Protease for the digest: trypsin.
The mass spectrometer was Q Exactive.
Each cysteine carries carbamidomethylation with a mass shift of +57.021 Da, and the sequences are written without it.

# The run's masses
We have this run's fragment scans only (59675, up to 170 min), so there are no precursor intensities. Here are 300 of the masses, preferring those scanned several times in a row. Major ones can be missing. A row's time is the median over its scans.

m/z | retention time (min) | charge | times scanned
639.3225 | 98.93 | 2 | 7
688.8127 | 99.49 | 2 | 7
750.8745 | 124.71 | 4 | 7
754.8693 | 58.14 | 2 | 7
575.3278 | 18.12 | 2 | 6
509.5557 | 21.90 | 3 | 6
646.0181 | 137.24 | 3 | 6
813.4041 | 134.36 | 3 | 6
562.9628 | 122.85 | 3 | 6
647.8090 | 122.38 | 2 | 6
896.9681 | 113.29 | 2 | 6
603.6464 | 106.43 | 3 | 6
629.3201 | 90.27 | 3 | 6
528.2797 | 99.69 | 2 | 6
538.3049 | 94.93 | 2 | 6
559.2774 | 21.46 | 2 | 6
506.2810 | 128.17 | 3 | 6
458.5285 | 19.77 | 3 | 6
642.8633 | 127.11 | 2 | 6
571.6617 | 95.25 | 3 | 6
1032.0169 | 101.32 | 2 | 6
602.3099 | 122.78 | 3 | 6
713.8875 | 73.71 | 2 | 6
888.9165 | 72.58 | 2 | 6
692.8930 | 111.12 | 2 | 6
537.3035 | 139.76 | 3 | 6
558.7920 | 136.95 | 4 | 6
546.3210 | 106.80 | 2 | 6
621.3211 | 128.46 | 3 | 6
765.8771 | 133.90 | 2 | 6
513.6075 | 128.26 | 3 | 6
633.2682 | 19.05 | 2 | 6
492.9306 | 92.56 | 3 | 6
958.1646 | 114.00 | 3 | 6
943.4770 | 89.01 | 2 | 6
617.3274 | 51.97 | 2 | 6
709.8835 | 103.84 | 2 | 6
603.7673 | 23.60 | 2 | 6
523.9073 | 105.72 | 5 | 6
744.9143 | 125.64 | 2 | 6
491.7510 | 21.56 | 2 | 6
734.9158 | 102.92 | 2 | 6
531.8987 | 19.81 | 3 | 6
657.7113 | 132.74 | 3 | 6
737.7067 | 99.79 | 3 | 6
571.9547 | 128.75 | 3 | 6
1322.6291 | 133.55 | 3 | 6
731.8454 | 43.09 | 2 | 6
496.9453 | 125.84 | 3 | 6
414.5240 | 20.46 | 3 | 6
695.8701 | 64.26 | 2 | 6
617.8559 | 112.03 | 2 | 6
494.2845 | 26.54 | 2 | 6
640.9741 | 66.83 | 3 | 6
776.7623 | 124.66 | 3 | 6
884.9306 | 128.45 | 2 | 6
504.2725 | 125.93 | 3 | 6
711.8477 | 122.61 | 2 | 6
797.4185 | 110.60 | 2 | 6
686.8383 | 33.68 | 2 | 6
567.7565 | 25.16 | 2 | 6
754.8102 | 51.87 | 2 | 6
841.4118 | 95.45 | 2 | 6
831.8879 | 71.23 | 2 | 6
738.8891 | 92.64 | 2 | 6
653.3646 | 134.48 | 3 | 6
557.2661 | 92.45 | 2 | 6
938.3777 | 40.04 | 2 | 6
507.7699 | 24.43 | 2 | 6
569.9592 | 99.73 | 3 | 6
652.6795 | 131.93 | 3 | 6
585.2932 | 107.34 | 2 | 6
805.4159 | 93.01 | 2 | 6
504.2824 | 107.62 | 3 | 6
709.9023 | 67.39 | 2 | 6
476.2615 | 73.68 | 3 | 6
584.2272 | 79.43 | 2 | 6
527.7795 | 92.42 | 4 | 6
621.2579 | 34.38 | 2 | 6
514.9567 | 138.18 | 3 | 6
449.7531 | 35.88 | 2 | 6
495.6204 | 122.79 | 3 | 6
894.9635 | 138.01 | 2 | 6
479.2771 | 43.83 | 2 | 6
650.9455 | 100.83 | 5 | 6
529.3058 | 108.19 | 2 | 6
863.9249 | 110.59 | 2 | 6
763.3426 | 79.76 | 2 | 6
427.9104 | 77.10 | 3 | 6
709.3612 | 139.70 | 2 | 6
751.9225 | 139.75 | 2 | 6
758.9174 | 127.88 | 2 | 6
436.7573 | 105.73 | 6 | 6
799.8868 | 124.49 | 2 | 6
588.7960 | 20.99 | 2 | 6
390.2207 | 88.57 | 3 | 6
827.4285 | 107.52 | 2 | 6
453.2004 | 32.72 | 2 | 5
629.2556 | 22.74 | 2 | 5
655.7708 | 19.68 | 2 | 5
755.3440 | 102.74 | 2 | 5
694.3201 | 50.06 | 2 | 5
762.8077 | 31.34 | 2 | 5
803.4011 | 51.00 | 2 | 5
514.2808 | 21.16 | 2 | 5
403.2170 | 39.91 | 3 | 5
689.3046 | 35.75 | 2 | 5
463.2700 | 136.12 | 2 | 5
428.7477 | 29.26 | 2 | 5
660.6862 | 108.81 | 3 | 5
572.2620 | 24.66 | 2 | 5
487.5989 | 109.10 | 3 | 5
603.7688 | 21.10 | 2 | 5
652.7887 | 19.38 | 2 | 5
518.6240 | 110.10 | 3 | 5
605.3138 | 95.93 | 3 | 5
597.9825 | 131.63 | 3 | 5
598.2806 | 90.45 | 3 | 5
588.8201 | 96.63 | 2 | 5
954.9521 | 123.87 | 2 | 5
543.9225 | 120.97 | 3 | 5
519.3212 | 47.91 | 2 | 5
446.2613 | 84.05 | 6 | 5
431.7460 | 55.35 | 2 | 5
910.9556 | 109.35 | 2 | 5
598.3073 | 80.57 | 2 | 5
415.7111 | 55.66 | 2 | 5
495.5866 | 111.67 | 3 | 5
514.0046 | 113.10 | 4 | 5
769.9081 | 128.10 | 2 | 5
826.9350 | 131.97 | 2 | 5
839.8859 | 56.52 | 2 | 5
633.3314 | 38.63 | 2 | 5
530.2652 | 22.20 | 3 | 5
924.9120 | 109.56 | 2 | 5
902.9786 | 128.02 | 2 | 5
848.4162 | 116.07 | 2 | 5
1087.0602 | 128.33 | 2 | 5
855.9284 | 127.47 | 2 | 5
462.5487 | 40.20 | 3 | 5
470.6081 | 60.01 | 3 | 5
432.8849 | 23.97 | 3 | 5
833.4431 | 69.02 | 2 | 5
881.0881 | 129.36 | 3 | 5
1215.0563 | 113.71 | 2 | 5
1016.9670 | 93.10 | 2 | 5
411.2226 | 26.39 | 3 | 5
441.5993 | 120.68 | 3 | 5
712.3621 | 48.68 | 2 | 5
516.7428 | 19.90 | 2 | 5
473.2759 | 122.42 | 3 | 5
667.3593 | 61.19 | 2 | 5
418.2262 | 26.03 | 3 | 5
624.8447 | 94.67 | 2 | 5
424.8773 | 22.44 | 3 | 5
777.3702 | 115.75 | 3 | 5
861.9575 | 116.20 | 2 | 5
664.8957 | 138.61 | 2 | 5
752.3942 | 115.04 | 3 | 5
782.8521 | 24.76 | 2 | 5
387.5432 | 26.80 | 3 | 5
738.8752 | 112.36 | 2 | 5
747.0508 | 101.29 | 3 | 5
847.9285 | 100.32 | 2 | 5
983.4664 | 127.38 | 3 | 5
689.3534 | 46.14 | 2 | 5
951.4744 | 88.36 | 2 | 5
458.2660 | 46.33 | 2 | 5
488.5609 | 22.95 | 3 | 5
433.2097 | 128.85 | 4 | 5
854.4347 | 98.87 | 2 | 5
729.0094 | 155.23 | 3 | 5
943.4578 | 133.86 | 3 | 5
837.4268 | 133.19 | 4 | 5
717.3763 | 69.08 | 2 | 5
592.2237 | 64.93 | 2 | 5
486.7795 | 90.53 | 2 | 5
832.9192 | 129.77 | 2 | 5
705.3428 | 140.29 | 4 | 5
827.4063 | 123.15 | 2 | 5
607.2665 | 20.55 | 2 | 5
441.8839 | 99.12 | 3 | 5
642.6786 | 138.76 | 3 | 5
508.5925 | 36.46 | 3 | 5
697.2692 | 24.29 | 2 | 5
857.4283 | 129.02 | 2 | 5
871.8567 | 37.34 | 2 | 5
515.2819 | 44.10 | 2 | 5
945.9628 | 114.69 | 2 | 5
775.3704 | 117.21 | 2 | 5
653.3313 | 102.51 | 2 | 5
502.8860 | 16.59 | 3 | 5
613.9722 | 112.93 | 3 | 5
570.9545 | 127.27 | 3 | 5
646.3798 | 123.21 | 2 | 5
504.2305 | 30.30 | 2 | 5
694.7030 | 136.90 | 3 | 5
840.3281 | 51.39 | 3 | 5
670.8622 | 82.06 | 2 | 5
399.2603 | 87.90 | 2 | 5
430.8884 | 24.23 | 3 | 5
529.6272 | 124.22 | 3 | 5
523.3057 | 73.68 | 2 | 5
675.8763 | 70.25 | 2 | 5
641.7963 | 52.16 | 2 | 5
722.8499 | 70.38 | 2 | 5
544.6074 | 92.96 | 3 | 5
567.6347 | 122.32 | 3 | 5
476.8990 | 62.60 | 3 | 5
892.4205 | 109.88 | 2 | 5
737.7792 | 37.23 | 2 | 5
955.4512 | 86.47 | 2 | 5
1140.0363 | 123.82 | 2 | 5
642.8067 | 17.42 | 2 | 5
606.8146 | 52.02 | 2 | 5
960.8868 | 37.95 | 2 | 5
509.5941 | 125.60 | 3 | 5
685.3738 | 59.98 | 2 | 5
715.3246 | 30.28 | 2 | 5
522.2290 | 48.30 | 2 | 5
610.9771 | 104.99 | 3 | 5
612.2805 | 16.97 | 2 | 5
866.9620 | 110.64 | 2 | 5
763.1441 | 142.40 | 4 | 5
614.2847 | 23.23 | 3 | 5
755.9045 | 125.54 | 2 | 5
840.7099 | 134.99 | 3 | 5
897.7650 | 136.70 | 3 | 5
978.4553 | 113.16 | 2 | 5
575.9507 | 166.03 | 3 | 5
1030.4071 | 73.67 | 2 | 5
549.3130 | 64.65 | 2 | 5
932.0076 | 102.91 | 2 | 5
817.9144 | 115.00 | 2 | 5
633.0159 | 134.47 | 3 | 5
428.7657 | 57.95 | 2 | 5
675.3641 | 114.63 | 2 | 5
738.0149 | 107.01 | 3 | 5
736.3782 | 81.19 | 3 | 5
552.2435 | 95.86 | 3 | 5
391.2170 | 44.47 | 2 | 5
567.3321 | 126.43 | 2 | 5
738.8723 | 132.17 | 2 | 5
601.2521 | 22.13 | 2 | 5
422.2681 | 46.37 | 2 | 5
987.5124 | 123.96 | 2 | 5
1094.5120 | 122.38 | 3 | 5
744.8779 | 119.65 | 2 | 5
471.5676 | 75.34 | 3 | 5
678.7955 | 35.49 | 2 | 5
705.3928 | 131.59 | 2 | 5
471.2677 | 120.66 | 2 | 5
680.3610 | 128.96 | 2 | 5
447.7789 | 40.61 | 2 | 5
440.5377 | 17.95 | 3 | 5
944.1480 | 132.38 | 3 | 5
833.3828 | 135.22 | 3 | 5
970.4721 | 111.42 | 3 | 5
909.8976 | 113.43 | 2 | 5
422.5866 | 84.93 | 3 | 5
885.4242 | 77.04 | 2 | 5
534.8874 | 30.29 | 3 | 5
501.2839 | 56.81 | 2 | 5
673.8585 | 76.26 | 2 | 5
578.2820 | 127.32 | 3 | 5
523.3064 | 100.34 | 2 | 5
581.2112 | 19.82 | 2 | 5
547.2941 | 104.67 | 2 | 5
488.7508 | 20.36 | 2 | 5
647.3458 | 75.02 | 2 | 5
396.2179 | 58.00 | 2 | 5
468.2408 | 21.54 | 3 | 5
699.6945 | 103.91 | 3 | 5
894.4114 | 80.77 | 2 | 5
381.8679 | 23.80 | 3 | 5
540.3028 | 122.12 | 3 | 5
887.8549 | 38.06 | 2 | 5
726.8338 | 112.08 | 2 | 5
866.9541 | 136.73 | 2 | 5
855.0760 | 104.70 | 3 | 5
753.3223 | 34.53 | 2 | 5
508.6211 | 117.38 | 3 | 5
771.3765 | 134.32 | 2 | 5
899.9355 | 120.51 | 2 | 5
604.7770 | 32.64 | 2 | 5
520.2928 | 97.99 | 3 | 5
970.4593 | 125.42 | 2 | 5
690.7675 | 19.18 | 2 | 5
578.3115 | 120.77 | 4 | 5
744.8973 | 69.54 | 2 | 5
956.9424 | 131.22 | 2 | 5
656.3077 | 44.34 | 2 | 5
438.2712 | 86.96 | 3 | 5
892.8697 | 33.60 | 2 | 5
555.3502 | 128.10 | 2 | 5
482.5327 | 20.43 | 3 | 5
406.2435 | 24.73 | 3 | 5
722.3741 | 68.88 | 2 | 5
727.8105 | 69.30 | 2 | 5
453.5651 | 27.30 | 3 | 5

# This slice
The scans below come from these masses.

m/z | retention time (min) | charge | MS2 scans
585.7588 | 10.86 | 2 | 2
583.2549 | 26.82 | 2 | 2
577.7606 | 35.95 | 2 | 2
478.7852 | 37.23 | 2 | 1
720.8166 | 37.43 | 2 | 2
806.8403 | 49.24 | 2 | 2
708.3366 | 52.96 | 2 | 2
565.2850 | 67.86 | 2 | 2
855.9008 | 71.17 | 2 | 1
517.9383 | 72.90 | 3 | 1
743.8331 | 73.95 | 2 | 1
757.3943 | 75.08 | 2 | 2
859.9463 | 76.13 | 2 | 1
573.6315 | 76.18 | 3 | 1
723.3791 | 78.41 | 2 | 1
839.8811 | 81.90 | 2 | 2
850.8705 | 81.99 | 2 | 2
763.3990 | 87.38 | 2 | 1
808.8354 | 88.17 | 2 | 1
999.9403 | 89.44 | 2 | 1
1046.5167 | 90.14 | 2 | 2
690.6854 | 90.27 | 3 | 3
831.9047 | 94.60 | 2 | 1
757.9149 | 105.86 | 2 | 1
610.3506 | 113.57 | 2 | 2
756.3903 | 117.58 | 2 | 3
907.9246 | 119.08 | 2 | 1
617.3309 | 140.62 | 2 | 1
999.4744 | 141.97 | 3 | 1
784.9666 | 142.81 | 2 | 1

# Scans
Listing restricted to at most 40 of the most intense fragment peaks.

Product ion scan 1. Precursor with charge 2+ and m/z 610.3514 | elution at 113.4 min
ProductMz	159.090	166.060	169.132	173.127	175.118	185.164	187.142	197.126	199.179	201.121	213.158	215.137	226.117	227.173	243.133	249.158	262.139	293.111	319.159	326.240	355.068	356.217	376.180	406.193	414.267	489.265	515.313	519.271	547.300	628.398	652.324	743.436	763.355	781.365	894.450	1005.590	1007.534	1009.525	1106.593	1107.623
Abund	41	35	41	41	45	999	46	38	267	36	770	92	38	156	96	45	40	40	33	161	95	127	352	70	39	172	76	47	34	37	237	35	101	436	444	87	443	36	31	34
Annotation: 185.16: a2, 199.18: int II-28, 213.16: b2, 215.14: int IE-28, 227.17: int II, 243.13: int IE, 262.14: y2, 293.11: int EY, 319.16: y3, 326.24: b3, 356.22: int IIE, 376.18: y4, 406.19: int IEY, 489.27: y5, 652.32: y6, 763.36: y7-18, 781.37: y7, 894.45: y8, 1007.53: y9, 1106.59: y10
Interpretation: LVIIEYLGGDK (prob. 99%)

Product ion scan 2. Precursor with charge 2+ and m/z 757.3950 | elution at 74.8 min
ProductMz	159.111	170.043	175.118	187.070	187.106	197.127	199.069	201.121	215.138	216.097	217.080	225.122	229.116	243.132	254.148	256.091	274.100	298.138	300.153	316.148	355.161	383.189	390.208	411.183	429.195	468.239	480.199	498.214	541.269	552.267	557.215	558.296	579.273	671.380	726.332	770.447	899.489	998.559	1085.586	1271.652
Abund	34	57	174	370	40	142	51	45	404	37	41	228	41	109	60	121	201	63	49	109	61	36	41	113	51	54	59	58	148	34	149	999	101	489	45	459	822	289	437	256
Annotation: 159.11: int SV-28, 175.12: y1, 187.07: int GE, 187.11: int SV, 199.07: int ES-18, 201.12: int VE-28, 215.14: a2, 216.10: int SQ, 217.08: int ES, 225.12: b2-18, 229.12: int VE, 243.13: b2, 256.09: int GES-18, 274.10: int GES, 298.14: int ESV-18, 300.15: b3, 316.15: int ESV, 390.21: y3, 411.18: b4-18, 429.20: b4, 498.21: b5-18, 541.27: y5-17, 558.30: y5, 671.38: y6, 726.33: b7-18, 770.45: y7, 899.49: y8, 998.56: y9, 1085.59: y10, 1271.65: y12
Interpretation: ELGESVEVLPASQR (prob. 99%)

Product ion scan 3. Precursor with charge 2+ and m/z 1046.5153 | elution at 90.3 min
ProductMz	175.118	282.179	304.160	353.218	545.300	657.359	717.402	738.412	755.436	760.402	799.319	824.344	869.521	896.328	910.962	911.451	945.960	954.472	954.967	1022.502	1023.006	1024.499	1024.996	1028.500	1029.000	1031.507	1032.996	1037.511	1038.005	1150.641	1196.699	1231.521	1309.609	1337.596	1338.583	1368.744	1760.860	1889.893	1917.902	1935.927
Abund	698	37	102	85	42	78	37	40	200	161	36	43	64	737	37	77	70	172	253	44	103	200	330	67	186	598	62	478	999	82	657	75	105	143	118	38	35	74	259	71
Annotation: 175.12: y1, 282.18: int PIA, 304.16: y2, 353.22: int PIAA, 545.30: y5, 738.41: y7-17, 755.44: y7, 896.33: b9, 910.96: y17^2+, 945.96: y18-17^2+, 954.47: y18^2+, 954.97: y18^2+ isotope, 1037.51: parent-18^2+, 1038.01: parent-17^2+, 1196.70: y11, 1337.60: b13, 1917.90: b19
Interpretation: SPSTGNSQDLNTIPIAAVER plus a sodium ion in place of a proton (+21.982 Da), site not determined (prob. 40%)

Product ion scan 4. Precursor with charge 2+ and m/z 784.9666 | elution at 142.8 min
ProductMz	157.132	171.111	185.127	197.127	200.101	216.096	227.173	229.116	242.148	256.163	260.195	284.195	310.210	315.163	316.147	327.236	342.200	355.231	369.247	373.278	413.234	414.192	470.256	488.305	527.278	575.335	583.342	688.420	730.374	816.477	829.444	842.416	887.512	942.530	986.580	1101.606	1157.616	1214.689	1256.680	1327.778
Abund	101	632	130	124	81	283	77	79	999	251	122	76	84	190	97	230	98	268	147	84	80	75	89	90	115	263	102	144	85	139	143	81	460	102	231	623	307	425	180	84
Annotation: 157.13: int AL-28, 171.11: b2, 185.13: int AL, 200.10: int AQ, 227.17: int LL, 229.12: int LD, 242.15: b3, 256.16: int AAL, 260.20: y2, 316.15: int ISD, 327.24: a4, 342.20: int LLD, 355.23: b4, 369.25: int AALL, 373.28: y3, 413.23: int ALLD, 414.19: int DVAQ, 488.31: y4, 575.34: y5, 583.34: b6, 688.42: y6, 816.48: y7, 887.51: y8, 986.58: y9, 1101.61: y10, 1214.69: y11, 1327.78: y12
Interpretation: VAALLDVAQISDIIK (prob. 99%)

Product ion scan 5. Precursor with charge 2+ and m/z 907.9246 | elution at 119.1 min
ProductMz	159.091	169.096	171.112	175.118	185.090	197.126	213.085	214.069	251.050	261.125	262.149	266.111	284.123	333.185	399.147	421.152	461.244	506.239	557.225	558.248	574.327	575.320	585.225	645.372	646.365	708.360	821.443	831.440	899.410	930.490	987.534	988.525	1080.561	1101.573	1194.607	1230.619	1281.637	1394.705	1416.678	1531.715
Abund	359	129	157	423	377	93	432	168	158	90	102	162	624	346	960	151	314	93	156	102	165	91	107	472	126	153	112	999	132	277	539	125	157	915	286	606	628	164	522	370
Annotation: 159.09: imm(W), 169.10: int PA, 175.12: y1, 185.09: a2, 213.09: b2, 262.15: y2, 266.11: b3-18, 284.12: b3, 333.19: y3, 399.15: b4, 461.24: y4, 574.33: y5, 585.23: b5, 831.44: y7, 899.41: parent-17^2+, 987.53: y9, 1101.57: y10, 1230.62: y11, 1416.68: y12, 1531.72: y13
Interpretation: DPADWENGVWALQASR (prob. 99%)

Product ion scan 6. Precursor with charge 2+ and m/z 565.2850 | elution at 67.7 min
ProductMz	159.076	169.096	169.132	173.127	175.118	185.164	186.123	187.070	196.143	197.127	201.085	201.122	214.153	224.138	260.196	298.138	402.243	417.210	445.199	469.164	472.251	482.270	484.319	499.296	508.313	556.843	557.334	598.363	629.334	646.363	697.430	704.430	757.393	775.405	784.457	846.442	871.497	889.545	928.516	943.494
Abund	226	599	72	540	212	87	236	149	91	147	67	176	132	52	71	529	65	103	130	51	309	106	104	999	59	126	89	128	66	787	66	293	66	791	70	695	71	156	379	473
Annotation: 159.08: a2, 169.10: int PA, 175.12: y1, 187.07: b2, 201.09: int AE, 298.14: int EPA, 402.24: y3, 472.25: y8^2+, 482.27: y4-17, 499.30: y4, 629.33: y5-17, 646.36: y5, 757.39: y6-18, 775.41: y6, 846.44: y7, 943.49: y8
Interpretation: GEPAEFPLNR (prob. 99%)

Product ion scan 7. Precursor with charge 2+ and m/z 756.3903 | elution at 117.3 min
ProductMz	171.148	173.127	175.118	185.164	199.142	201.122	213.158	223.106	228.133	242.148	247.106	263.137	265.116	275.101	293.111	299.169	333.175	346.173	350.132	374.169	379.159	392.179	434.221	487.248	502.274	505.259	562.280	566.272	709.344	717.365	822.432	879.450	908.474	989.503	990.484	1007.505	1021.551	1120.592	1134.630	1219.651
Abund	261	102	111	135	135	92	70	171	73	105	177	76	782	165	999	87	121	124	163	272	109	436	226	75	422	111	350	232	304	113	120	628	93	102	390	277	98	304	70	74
Annotation: 185.16: int VI-28, 213.16: int VI, 242.15: int IQ, 263.14: int YV, 265.12: a2, 275.10: b2-18, 293.11: b2, 299.17: int IQG, 333.18: y3, 346.17: y7-18^2+, 374.17: b3-18, 392.18: b3, 434.22: y4, 487.25: b4-18, 505.26: b4, 562.28: y6, 709.34: y7, 822.43: y8, 879.45: y9, 989.50: b9-18, 990.48: b9-17, 1007.51: b9, 1120.59: y11, 1219.65: y12
Interpretation: EYVIQGLFGATGEK (prob. 99%)

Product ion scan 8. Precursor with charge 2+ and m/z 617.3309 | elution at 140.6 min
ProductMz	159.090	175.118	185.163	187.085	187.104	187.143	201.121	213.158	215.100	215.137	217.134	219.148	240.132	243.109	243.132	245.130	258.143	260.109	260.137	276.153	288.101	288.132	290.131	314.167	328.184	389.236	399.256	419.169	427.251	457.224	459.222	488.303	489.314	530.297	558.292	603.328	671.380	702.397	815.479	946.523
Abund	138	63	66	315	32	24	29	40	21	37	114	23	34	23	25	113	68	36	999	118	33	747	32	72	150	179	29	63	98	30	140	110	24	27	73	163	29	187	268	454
Annotation: 159.09: imm(W), 185.16: int LV-28, 213.16: int LV, 215.10: int VD, 215.14: int LE-28, 217.13: int ML-28, 243.13: int LE, 245.13: int ML, 258.14: y2-18, 260.14: a2, 276.15: y2, 288.13: b2, 314.17: int VDV, 328.18: int LVD, 389.24: y3, 419.17: b3, 427.25: int LVDV, 457.22: int DVLE, 459.22: int MLVD, 488.30: y4, 558.29: y9-17^2+, 603.33: y5, 702.40: y6, 815.48: y7, 946.52: y8
Interpretation: TWMLVDVLEK (prob. 99%)

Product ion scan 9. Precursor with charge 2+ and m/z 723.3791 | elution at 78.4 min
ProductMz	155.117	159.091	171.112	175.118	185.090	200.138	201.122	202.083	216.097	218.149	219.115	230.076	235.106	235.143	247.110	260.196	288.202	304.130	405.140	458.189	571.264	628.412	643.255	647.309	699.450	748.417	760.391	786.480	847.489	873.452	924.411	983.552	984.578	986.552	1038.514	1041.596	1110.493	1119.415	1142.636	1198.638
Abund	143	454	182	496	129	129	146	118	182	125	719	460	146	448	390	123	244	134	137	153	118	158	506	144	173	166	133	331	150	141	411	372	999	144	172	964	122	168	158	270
Annotation: 175.12: y1, 288.20: y2, 405.14: b4, 628.41: y5, 699.45: y6, 786.48: y7, 984.58: y9, 1041.60: y10, 1142.64: y11
Interpretation: GDMTGPTSAQIVLR (prob. 90%)

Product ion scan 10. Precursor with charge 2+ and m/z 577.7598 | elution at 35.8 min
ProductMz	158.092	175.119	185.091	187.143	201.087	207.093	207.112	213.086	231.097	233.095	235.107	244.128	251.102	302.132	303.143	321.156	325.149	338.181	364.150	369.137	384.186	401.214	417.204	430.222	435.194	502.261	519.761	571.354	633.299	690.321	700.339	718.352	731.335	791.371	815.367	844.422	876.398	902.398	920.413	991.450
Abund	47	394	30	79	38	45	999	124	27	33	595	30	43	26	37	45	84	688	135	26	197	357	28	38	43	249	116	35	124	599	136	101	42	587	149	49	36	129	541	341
Annotation: 158.09: y1-17, 175.12: y1, 201.09: int AE, 207.11: a2, 213.09: int ET-18, 231.10: int ET, 233.10: int MT, 235.11: b2, 302.13: int AET, 364.15: b3, 384.19: y3-17, 401.21: y3, 502.26: y4, 633.30: y5, 690.32: y6, 791.37: y7, 902.40: y8-18, 920.41: y8, 991.45: y9
Interpretation: YAETGMTPER (prob. 99%)

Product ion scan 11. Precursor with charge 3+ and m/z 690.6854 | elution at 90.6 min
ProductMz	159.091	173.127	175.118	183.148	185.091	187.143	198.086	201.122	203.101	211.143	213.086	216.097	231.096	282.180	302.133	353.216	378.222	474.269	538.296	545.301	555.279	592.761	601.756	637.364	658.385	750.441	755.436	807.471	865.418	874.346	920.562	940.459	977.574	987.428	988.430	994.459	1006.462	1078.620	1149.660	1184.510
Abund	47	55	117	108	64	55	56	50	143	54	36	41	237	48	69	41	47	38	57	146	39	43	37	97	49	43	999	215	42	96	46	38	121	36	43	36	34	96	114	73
Annotation: 175.12: y1, 183.15: int IP-28, 185.09: b2, 198.09: int SQ-18, 211.14: int IP, 216.10: int SQ, 282.18: int PIA, 353.22: int PIAA, 378.22: y7^2+, 474.27: y4, 545.30: y5, 658.39: y6, 755.44: y7, 874.35: b9, 987.43: b10, 988.43: b10 isotope, 1184.51: b12-18
Interpretation: SPSTGNSQDLNTIPIAAVER (prob. 90%)

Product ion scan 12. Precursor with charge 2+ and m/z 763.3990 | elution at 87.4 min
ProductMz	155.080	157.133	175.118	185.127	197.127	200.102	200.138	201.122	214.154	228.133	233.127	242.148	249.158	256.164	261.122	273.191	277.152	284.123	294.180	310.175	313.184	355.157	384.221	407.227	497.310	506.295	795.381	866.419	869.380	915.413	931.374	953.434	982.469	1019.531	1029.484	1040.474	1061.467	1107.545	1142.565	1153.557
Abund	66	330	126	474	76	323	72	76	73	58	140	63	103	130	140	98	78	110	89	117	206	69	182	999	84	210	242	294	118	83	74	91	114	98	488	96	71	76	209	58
Annotation: 157.13: a2, 185.13: b2, 197.13: int VP, 200.10: int AQ, 214.15: int QL-28, 233.13: int PY-28, 242.15: int QL, 249.16: int LY-28, 256.16: b3, 261.12: int PY, 277.15: int LY, 310.18: y2, 313.18: int LAQ, 384.22: b4, 407.23: y3, 497.31: b5, 506.30: y4, 795.38: y7, 866.42: y8, 1029.48: y9, 1142.57: y10
Interpretation: ALAQLYASSDVPYK (prob. 99%)

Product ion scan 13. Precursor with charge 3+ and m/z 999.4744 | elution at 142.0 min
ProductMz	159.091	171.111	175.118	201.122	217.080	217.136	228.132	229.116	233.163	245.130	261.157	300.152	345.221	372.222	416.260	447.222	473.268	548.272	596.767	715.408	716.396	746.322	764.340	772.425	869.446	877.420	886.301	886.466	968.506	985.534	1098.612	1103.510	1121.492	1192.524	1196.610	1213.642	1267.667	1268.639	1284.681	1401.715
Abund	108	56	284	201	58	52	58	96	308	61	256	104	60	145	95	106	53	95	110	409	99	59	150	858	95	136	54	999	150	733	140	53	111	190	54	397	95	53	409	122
Annotation: 171.11: int VA, 175.12: y1, 201.12: int TV, 217.08: int DT, 229.12: int LD, 233.16: a2, 261.16: b2, 300.15: int IAD, 345.22: y3, 416.26: y4, 447.22: b4, 548.27: b5, 715.41: y7, 746.32: b7-18, 764.34: b7, 772.43: y8, 869.45: y9-17, 877.42: b8, 886.47: y9, 968.51: y10-17, 985.53: y10, 1098.61: y11, 1121.49: b10, 1192.52: b11, 1196.61: y12-17, 1213.64: y12, 1284.68: y13
Interpretation: FIADTSELDEACCTVADIVNGPTTAAVR (prob. 99%)

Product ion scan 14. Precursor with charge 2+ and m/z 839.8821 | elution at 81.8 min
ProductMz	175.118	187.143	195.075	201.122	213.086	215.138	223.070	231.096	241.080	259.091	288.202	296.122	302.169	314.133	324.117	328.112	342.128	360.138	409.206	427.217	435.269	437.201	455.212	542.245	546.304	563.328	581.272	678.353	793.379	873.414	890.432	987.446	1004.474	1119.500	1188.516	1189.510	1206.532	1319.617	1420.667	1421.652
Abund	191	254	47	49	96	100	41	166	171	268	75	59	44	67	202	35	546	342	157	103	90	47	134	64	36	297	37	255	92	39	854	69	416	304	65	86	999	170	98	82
Annotation: 175.12: y1, 187.14: int TI-28, 201.12: int IS, 213.09: int PD, 215.14: int TI, 231.10: a2, 241.08: b2-18, 259.09: b2, 288.20: y2, 302.17: int TIS, 328.11: int PDD, 342.13: b3-18, 360.14: b3, 435.27: y3, 455.21: b4-18, 542.25: b5-18, 546.30: y4-17, 563.33: y4, 678.35: y5, 793.38: y6, 890.43: y7, 987.45: y8-17, 1004.47: y8, 1119.50: y9, 1188.52: y10-18, 1189.51: y10-17, 1206.53: y10, 1319.62: y11, 1420.67: y12
Interpretation: EETISDNPDDQFLR (prob. 99%)

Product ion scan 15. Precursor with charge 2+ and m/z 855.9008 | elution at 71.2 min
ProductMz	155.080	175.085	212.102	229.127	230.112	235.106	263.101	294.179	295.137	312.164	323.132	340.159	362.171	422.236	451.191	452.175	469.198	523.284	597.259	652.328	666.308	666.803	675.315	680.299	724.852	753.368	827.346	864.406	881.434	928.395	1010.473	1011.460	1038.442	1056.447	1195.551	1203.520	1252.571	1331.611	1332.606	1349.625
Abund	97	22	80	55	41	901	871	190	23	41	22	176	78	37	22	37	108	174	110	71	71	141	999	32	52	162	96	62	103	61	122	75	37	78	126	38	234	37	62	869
Annotation: 155.08: int PG, 212.10: int PGG, 230.11: int QT, 235.11: a2, 263.10: b2, 294.18: y2, 340.16: int PGGQ, 362.17: b3, 422.24: y3, 469.20: int PGGQE, 523.28: y4, 597.26: int PGGQEQ, 652.33: y5, 666.31: y12-18^2+, 666.80: y12-17^2+, 675.32: y12^2+, 724.85: y13^2+, 753.37: y6, 864.41: y7-17, 881.43: y7, 1010.47: y8, 1195.55: y10, 1252.57: y11, 1331.61: y12-18, 1332.61: y12-17, 1349.63: y12
Interpretation: DFVPGGQEQTETQFK (prob. 99%)

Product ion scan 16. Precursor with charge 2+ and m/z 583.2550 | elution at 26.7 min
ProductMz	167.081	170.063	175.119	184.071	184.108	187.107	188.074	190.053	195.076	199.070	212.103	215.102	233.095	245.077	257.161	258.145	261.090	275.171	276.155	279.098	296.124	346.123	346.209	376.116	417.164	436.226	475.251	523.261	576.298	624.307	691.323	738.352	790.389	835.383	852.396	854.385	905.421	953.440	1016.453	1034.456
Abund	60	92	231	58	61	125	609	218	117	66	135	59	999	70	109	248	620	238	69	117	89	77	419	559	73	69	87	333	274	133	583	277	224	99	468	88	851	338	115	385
Annotation: 187.11: int DV-28, 215.10: int DV, 233.10: a2, 245.08: int ED, 257.16: y2-18, 258.15: y2-17, 261.09: b2, 275.17: y2, 346.12: int DTE, 346.21: y3, 376.12: b3, 417.16: int DTEA, 475.25: y4, 576.30: y5, 691.32: y6, 790.39: y7, 905.42: y8, 1016.45: y9-18, 1034.46: y9
Interpretation: MEDVDTEAQK (prob. 99%)

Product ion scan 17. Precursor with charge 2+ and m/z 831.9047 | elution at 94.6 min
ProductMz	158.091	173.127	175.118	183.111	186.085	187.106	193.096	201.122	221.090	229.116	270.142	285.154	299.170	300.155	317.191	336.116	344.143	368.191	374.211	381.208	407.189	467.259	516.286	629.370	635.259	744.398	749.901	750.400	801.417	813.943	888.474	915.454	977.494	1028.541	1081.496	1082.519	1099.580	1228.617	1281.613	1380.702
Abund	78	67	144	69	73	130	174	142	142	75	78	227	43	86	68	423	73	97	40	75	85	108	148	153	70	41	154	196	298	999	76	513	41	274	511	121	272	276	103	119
Annotation: 158.09: y1-17, 175.12: y1, 193.10: a2, 201.12: int VE-28, 221.09: b2, 229.12: int VE, 285.15: int LNG, 299.17: int ALN, 300.16: int VEA, 317.19: y3, 336.12: b3, 344.14: int DVE, 516.29: y5, 629.37: y6, 635.26: b6, 744.40: y7, 801.42: y8, 915.45: y9, 1028.54: y10, 1099.58: y11, 1228.62: y12
Interpretation: GYDVEALNGDIAQAAR (prob. 99%)

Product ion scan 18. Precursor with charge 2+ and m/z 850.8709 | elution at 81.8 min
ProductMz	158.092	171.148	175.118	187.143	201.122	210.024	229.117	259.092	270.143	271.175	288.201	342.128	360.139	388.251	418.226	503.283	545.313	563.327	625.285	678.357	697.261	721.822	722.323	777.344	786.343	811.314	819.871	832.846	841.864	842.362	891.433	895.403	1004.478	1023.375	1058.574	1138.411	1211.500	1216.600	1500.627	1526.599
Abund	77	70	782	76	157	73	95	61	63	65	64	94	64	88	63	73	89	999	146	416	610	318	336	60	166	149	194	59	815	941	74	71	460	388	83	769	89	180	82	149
Compared with scan 14, the neutral mass is about 21.98 Da heavier. Shared peaks include that scan's b2, b3, y1, y2, y4, y5 and y8.
Annotation: 158.09: y1-17, 175.12: y1, 201.12: int IS, 259.09: b2, 271.18: y2-17, 288.20: y2, 342.13: b3-18, 360.14: b3, 545.31: y4-18, 563.33: y4, 678.36: y5, 697.26: b6, 721.82: y12^2+, 722.32: y12^2+ isotope, 777.34: y13-18^2+, 786.34: y13^2+, 811.31: b7, 841.86: parent-18^2+, 842.36: parent-17^2+, 1004.48: y8, 1023.38: b9, 1138.41: b10, 1211.50: y10-17, 1526.60: b13
Interpretation: EETISDNPDDQFLR with a sodium ion in place of a proton (+21.982 Da) (unlocalised) (prob. 90%)

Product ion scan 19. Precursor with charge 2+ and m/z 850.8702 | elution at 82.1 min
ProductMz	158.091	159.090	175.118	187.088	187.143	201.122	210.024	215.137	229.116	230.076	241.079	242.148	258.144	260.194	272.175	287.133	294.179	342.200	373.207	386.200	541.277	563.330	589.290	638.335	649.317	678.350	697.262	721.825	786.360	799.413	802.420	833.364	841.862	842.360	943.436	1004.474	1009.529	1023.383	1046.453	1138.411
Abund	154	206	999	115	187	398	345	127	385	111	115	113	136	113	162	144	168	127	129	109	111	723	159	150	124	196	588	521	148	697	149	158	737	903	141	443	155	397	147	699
The same neutral mass and time as scan 18, whose b6, b9, b10, y4, y5, y8, y12^2+ and y13^2+ are here too. So it is probably the same peptide, though this scan can't settle it alone.
Annotation: none
Interpretation: no confident match

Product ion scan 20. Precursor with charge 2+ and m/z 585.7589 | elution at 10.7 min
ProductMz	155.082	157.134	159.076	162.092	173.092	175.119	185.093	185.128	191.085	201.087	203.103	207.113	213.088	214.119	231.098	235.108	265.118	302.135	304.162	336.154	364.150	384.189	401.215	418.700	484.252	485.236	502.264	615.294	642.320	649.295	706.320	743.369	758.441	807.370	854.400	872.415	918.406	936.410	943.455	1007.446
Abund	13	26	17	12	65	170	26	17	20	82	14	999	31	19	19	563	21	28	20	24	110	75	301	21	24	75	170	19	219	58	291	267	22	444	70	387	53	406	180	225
Relative to scan 10, the neutral mass is about 16.00 Da heavier. The peaks in common include that scan's b2, b3, y1, y3 and y4. Shifted by that mass: scan 10's y5 to 649.30, y6 to 706.32, y7 to 807.37, y8 to 936.41, y9 to 1007.45.
Annotation: 159.08: int TG, 173.09: int AE-28, 175.12: y1, 201.09: int AE, 203.10: int ET-28, 207.11: a2, 213.09: int ET-18, 231.10: int ET, 235.11: b2, 302.14: int AET, 304.16: y2, 336.15: a3, 364.15: b3, 384.19: y3-17, 401.22: y3, 484.25: y4-18, 485.24: y4-17, 502.26: y4, 642.32: y6-64, 649.30: y5, 706.32: y6, 743.37: y7-64, 807.37: y7, 872.42: y8-64, 918.41: y8-18, 936.41: y8, 943.46: y9-64, 1007.45: y9
Interpretation: YAETGM[Oxidation]TPER (prob. 99%)

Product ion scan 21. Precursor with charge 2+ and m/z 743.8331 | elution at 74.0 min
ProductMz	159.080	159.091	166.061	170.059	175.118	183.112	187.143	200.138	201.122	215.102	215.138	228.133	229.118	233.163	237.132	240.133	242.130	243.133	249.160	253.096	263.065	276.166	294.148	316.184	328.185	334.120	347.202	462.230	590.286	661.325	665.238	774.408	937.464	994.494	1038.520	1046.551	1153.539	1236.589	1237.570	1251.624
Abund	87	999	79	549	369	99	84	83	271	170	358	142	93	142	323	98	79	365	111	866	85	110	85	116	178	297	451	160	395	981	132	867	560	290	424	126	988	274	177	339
Annotation: 159.09: imm(W), 175.12: y1, 276.17: y2, 334.12: b2, 347.20: y3, 462.23: y4, 590.29: y5, 661.33: y6, 774.41: y7, 937.46: y8, 1038.52: y9, 1153.54: y10
Interpretation: WM[Oxidation]DTYLAQDATR (prob. 99%)

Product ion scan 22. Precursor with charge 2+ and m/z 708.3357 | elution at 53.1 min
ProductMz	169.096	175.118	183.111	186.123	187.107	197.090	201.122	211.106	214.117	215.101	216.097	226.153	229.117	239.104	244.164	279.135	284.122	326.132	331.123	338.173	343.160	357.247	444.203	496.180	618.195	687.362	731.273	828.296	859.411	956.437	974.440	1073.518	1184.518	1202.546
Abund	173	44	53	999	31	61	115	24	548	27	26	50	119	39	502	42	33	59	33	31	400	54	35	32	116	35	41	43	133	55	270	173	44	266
Annotation: 186.12: a2, 187.11: int VD-28, 197.09: b2-17, 201.12: int VE-28, 211.11: int VE-18, 214.12: b2, 215.10: int VD, 226.15: y2-18, 229.12: int VE, 244.16: y2, 326.13: b3-17, 331.12: int SNE, 343.16: b3, 357.25: y3, 444.20: int SNEI, 687.36: y6, 859.41: y8, 974.44: y9, 1202.55: y11
Interpretation: NVEVDGDSNEIPK (prob. 99%)

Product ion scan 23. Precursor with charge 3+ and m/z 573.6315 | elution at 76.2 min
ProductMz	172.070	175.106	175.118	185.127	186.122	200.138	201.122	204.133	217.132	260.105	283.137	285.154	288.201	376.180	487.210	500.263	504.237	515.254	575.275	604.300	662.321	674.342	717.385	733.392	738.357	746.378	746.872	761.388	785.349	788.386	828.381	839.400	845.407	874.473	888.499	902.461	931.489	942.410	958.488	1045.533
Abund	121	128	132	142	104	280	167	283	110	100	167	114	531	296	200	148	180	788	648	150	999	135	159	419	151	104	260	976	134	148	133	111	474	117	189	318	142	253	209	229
Annotation: 172.07: int GN, 186.12: y2-18, 204.13: y2, 285.15: int LGN, 376.18: y4, 487.21: y5-17, 504.24: y5, 515.25: b5, 575.28: y6, 662.32: b6, 674.34: y7, 733.39: a7, 761.39: b7, 788.39: y8, 828.38: y9-17, 845.41: y9, 874.47: b8, 931.49: b9, 958.49: y10, 1045.53: b10
Interpretation: RVGSDFVLGNVAQGDGK (prob. 99%)

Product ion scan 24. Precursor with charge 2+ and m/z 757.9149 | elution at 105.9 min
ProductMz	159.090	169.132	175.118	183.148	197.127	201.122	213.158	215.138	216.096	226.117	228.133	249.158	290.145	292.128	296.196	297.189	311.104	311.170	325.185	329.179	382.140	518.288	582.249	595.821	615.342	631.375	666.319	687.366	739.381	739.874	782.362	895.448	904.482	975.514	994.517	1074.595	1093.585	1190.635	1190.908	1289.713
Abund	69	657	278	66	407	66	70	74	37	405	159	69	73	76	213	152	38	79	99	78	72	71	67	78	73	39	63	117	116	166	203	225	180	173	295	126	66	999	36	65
Annotation: 169.13: int PV-28, 175.12: y1, 197.13: int PV, 201.12: int TV, 213.16: int VI, 215.14: int IT, 226.12: b3, 290.15: y2, 296.20: int VPV, 297.19: a4, 325.19: b4, 582.25: y4, 595.82: y10^2+, 782.36: y6, 895.45: y7, 994.52: y8, 1093.59: y9, 1190.64: y10, 1289.71: y11
Interpretation: GAPVPVVITVYEDR (prob. 99%)

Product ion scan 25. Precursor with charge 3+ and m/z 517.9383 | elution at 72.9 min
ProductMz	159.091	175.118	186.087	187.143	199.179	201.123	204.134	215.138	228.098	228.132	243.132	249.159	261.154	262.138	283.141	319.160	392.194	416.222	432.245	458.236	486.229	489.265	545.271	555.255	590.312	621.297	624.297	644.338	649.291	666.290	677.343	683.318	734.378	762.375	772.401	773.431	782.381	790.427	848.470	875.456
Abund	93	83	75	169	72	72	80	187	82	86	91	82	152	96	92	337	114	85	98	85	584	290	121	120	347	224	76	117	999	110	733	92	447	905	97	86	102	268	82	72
Annotation: 201.12: int IS, 228.13: int GIG, 262.14: y2, 319.16: y3, 432.25: y4, 458.24: a4, 486.23: b4, 489.27: y5, 590.31: y6, 621.30: a5, 649.29: b5, 677.34: y7, 734.38: a6, 762.38: b6, 790.43: y8, 875.46: b7
Interpretation: RAEEYLISTGIGDK (prob. 99%)

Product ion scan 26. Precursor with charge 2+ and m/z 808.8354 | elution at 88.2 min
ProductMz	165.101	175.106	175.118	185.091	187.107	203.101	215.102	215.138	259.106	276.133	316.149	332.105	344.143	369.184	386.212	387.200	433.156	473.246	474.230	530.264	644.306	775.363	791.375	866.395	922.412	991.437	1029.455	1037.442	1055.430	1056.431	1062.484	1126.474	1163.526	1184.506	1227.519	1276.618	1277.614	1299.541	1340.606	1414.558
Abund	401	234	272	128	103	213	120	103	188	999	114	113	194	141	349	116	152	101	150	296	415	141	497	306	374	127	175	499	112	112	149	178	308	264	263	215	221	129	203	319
Annotation: 175.11: a2, 175.12: y1, 185.09: b2-18, 203.10: b2, 332.11: int TDD, 369.18: y3-17, 386.21: y3, 433.16: b4, 473.25: y4, 530.26: y5, 644.31: y6, 791.38: y7, 922.41: y8, 1037.44: y9, 1184.51: y10, 1299.54: y11, 1414.56: y12
Interpretation: TTDDFDMFNGSPNR (prob. 99%)

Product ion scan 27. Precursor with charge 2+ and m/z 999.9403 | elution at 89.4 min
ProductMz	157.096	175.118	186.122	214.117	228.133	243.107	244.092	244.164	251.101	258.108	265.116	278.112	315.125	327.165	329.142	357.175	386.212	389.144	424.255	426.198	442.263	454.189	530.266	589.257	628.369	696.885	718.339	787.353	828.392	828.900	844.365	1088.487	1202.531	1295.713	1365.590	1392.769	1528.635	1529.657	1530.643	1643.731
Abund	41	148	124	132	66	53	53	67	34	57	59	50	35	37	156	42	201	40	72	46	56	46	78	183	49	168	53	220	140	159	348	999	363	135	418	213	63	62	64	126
Annotation: 157.10: b2, 175.12: y1, 228.13: b3, 244.09: int EN, 258.11: int GAE, 278.11: int NY, 315.13: int AEN, 357.18: b4, 386.21: y3, 454.19: b5-17, 530.27: y5, 787.35: y7, 844.37: y8, 1088.49: y10, 1202.53: y11, 1365.59: y12
Interpretation: VGAENYYNPFGPCGSPNR (prob. 99%)

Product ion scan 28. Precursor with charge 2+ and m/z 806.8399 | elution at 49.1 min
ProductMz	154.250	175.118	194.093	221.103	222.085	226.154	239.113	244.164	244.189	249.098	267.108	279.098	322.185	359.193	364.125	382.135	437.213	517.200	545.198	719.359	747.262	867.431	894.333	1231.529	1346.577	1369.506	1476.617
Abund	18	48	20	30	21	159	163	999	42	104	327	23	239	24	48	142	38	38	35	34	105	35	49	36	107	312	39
Annotation: 226.15: y2-18, 239.11: a2, 244.16: y2, 249.10: b2-18, 267.11: b2, 279.10: int DY, 359.19: y3, 364.13: b3-18, 382.14: b3, 517.20: a4, 545.20: b4, 719.36: y7, 747.26: b6, 894.33: b7, 1231.53: y11, 1346.58: y12, 1369.51: b12
Interpretation: HEDYSDFGTTTDPK (prob. 99%)

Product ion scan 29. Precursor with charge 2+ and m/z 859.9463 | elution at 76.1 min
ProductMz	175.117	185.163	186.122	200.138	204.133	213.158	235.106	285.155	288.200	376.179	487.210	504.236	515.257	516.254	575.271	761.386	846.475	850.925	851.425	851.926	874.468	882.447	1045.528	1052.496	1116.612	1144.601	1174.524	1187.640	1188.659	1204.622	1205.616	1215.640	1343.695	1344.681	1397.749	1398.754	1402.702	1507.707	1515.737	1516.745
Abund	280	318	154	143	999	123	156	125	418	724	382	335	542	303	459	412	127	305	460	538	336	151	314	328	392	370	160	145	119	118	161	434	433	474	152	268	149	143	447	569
Same neutral mass as scan 23, in a different charge state and at about the same time. Shared peaks include that scan's b5, b7, b8, b10, y2, y4, y5 and y6.
Annotation: 185.16: int VL-28, 186.12: y2-18, 204.13: y2, 213.16: int VL, 285.16: int LGN, 376.18: y4, 487.21: y5-17, 504.24: y5, 515.26: b5, 575.27: y6, 761.39: b7, 846.48: a8, 850.93: parent-18^2+, 851.43: parent-17^2+, 851.93: parent-17^2+ isotope, 874.47: b8, 1045.53: b10, 1116.61: a11, 1144.60: b11, 1187.64: a12, 1204.62: y12, 1205.62: y12 isotope, 1215.64: b12, 1343.70: b13, 1515.74: b15, 1516.75: b15 isotope
Interpretation: RVGSDFVLGNVAQGDGK (prob. 99%)

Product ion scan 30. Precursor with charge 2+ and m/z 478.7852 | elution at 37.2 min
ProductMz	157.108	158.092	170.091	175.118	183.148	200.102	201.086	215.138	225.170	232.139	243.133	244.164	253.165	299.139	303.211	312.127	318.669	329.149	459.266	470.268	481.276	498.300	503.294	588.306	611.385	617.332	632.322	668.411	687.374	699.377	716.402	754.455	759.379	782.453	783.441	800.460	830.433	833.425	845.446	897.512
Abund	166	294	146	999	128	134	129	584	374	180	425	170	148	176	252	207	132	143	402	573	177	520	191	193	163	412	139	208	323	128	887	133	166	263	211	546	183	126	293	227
Annotation: 157.11: y1-18, 158.09: y1-17, 175.12: y1, 215.14: int EI-28, 243.13: int EI, 253.17: b2-17, 459.27: y4, 470.27: parent-17^2+, 481.28: b4-17, 498.30: b4, 588.31: y5, 611.39: b5, 668.41: b6, 687.37: y6, 754.46: a7, 782.45: b7, 783.44: y7-17, 800.46: y7
Interpretation: RLVEIGNR (prob. 99%)

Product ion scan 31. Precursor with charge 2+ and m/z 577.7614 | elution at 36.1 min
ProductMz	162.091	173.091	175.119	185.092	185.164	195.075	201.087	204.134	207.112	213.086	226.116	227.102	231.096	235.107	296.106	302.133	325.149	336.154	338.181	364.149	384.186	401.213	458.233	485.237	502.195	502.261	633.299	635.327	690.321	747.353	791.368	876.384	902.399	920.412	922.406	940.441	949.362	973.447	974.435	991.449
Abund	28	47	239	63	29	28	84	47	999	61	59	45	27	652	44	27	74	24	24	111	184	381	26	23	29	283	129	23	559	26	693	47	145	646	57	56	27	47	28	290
Same precursor as scan 10 and at about the same time. The peaks in common include that scan's y1, y3, y4, y5, y6, y7, y8 and y9.
Annotation: 173.09: int AE-28, 175.12: y1, 201.09: int AE, 207.11: a2, 213.09: int ET-18, 227.10: int PE, 231.10: int ET, 235.11: b2, 302.13: int AET, 336.15: a3, 364.15: b3, 384.19: y3-17, 401.21: y3, 485.24: y4-17, 502.26: y4, 633.30: y5, 690.32: y6, 791.37: y7, 902.40: y8-18, 920.41: y8, 991.45: y9
Interpretation: YAETGMTPER (prob. 99%)

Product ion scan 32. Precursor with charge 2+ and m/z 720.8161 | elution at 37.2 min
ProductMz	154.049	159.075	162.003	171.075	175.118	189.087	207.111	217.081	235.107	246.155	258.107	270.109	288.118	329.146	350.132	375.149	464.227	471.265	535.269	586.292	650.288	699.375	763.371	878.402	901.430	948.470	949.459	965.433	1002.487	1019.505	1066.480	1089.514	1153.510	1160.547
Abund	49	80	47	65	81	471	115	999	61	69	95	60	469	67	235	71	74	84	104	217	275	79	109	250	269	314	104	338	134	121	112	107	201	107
Annotation: 159.08: int AS, 175.12: y1, 189.09: a2, 217.08: b2, 246.16: y2, 258.11: int DAA, 270.11: b3-18, 288.12: b3, 375.15: b4, 464.23: y4, 471.27: y5-64, 535.27: y5, 586.29: y6-64, 650.29: y6, 699.38: y7-64, 763.37: y7, 878.40: y8, 901.43: y9-64, 965.43: y9, 1002.49: y10-64, 1066.48: y10, 1089.51: y11-64, 1153.51: y11, 1160.55: y12-64
Interpretation: SEASTSDIDAAM[Oxidation]AR (prob. 99%)

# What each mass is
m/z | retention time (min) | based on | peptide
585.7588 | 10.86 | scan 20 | YAETGM[Oxidation]TPER
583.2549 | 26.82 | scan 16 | MEDVDTEAQK
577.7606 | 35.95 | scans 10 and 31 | YAETGMTPER
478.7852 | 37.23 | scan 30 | RLVEIGNR
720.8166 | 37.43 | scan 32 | SEASTSDIDAAM[Oxidation]AR
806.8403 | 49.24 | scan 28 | HEDYSDFGTTTDPK
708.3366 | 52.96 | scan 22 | NVEVDGDSNEIPK
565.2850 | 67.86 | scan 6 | GEPAEFPLNR
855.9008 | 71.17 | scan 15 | DFVPGGQEQTETQFK
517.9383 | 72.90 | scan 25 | RAEEYLISTGIGDK
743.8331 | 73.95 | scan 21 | WM[Oxidation]DTYLAQDATR
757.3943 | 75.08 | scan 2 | ELGESVEVLPASQR
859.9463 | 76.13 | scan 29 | RVGSDFVLGNVAQGDGK
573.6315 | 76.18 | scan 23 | RVGSDFVLGNVAQGDGK
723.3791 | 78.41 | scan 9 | GDMTGPTSAQIVLR
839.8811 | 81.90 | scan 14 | EETISDNPDDQFLR
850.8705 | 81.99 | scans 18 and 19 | EETISDNPDDQFLR and a sodium ion in place of a proton (+21.982 Da), position not fixed by the fragments
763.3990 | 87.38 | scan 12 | ALAQLYASSDVPYK
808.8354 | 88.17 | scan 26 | TTDDFDMFNGSPNR
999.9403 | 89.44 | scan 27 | VGAENYYNPFGPCGSPNR
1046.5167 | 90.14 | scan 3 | SPSTGNSQDLNTIPIAAVER and a sodium ion in place of a proton (+21.982 Da), position not fixed by the fragments (only a guess)
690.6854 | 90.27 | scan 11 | SPSTGNSQDLNTIPIAAVER
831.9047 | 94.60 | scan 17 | GYDVEALNGDIAQAAR
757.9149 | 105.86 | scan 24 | GAPVPVVITVYEDR
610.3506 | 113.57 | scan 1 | LVIIEYLGGDK
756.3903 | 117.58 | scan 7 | EYVIQGLFGATGEK
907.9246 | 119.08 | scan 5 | DPADWENGVWALQASR
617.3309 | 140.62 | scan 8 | TWMLVDVLEK
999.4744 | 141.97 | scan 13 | FIADTSELDEACCTVADIVNGPTTAAVR
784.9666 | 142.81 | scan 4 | VAALLDVAQISDIIK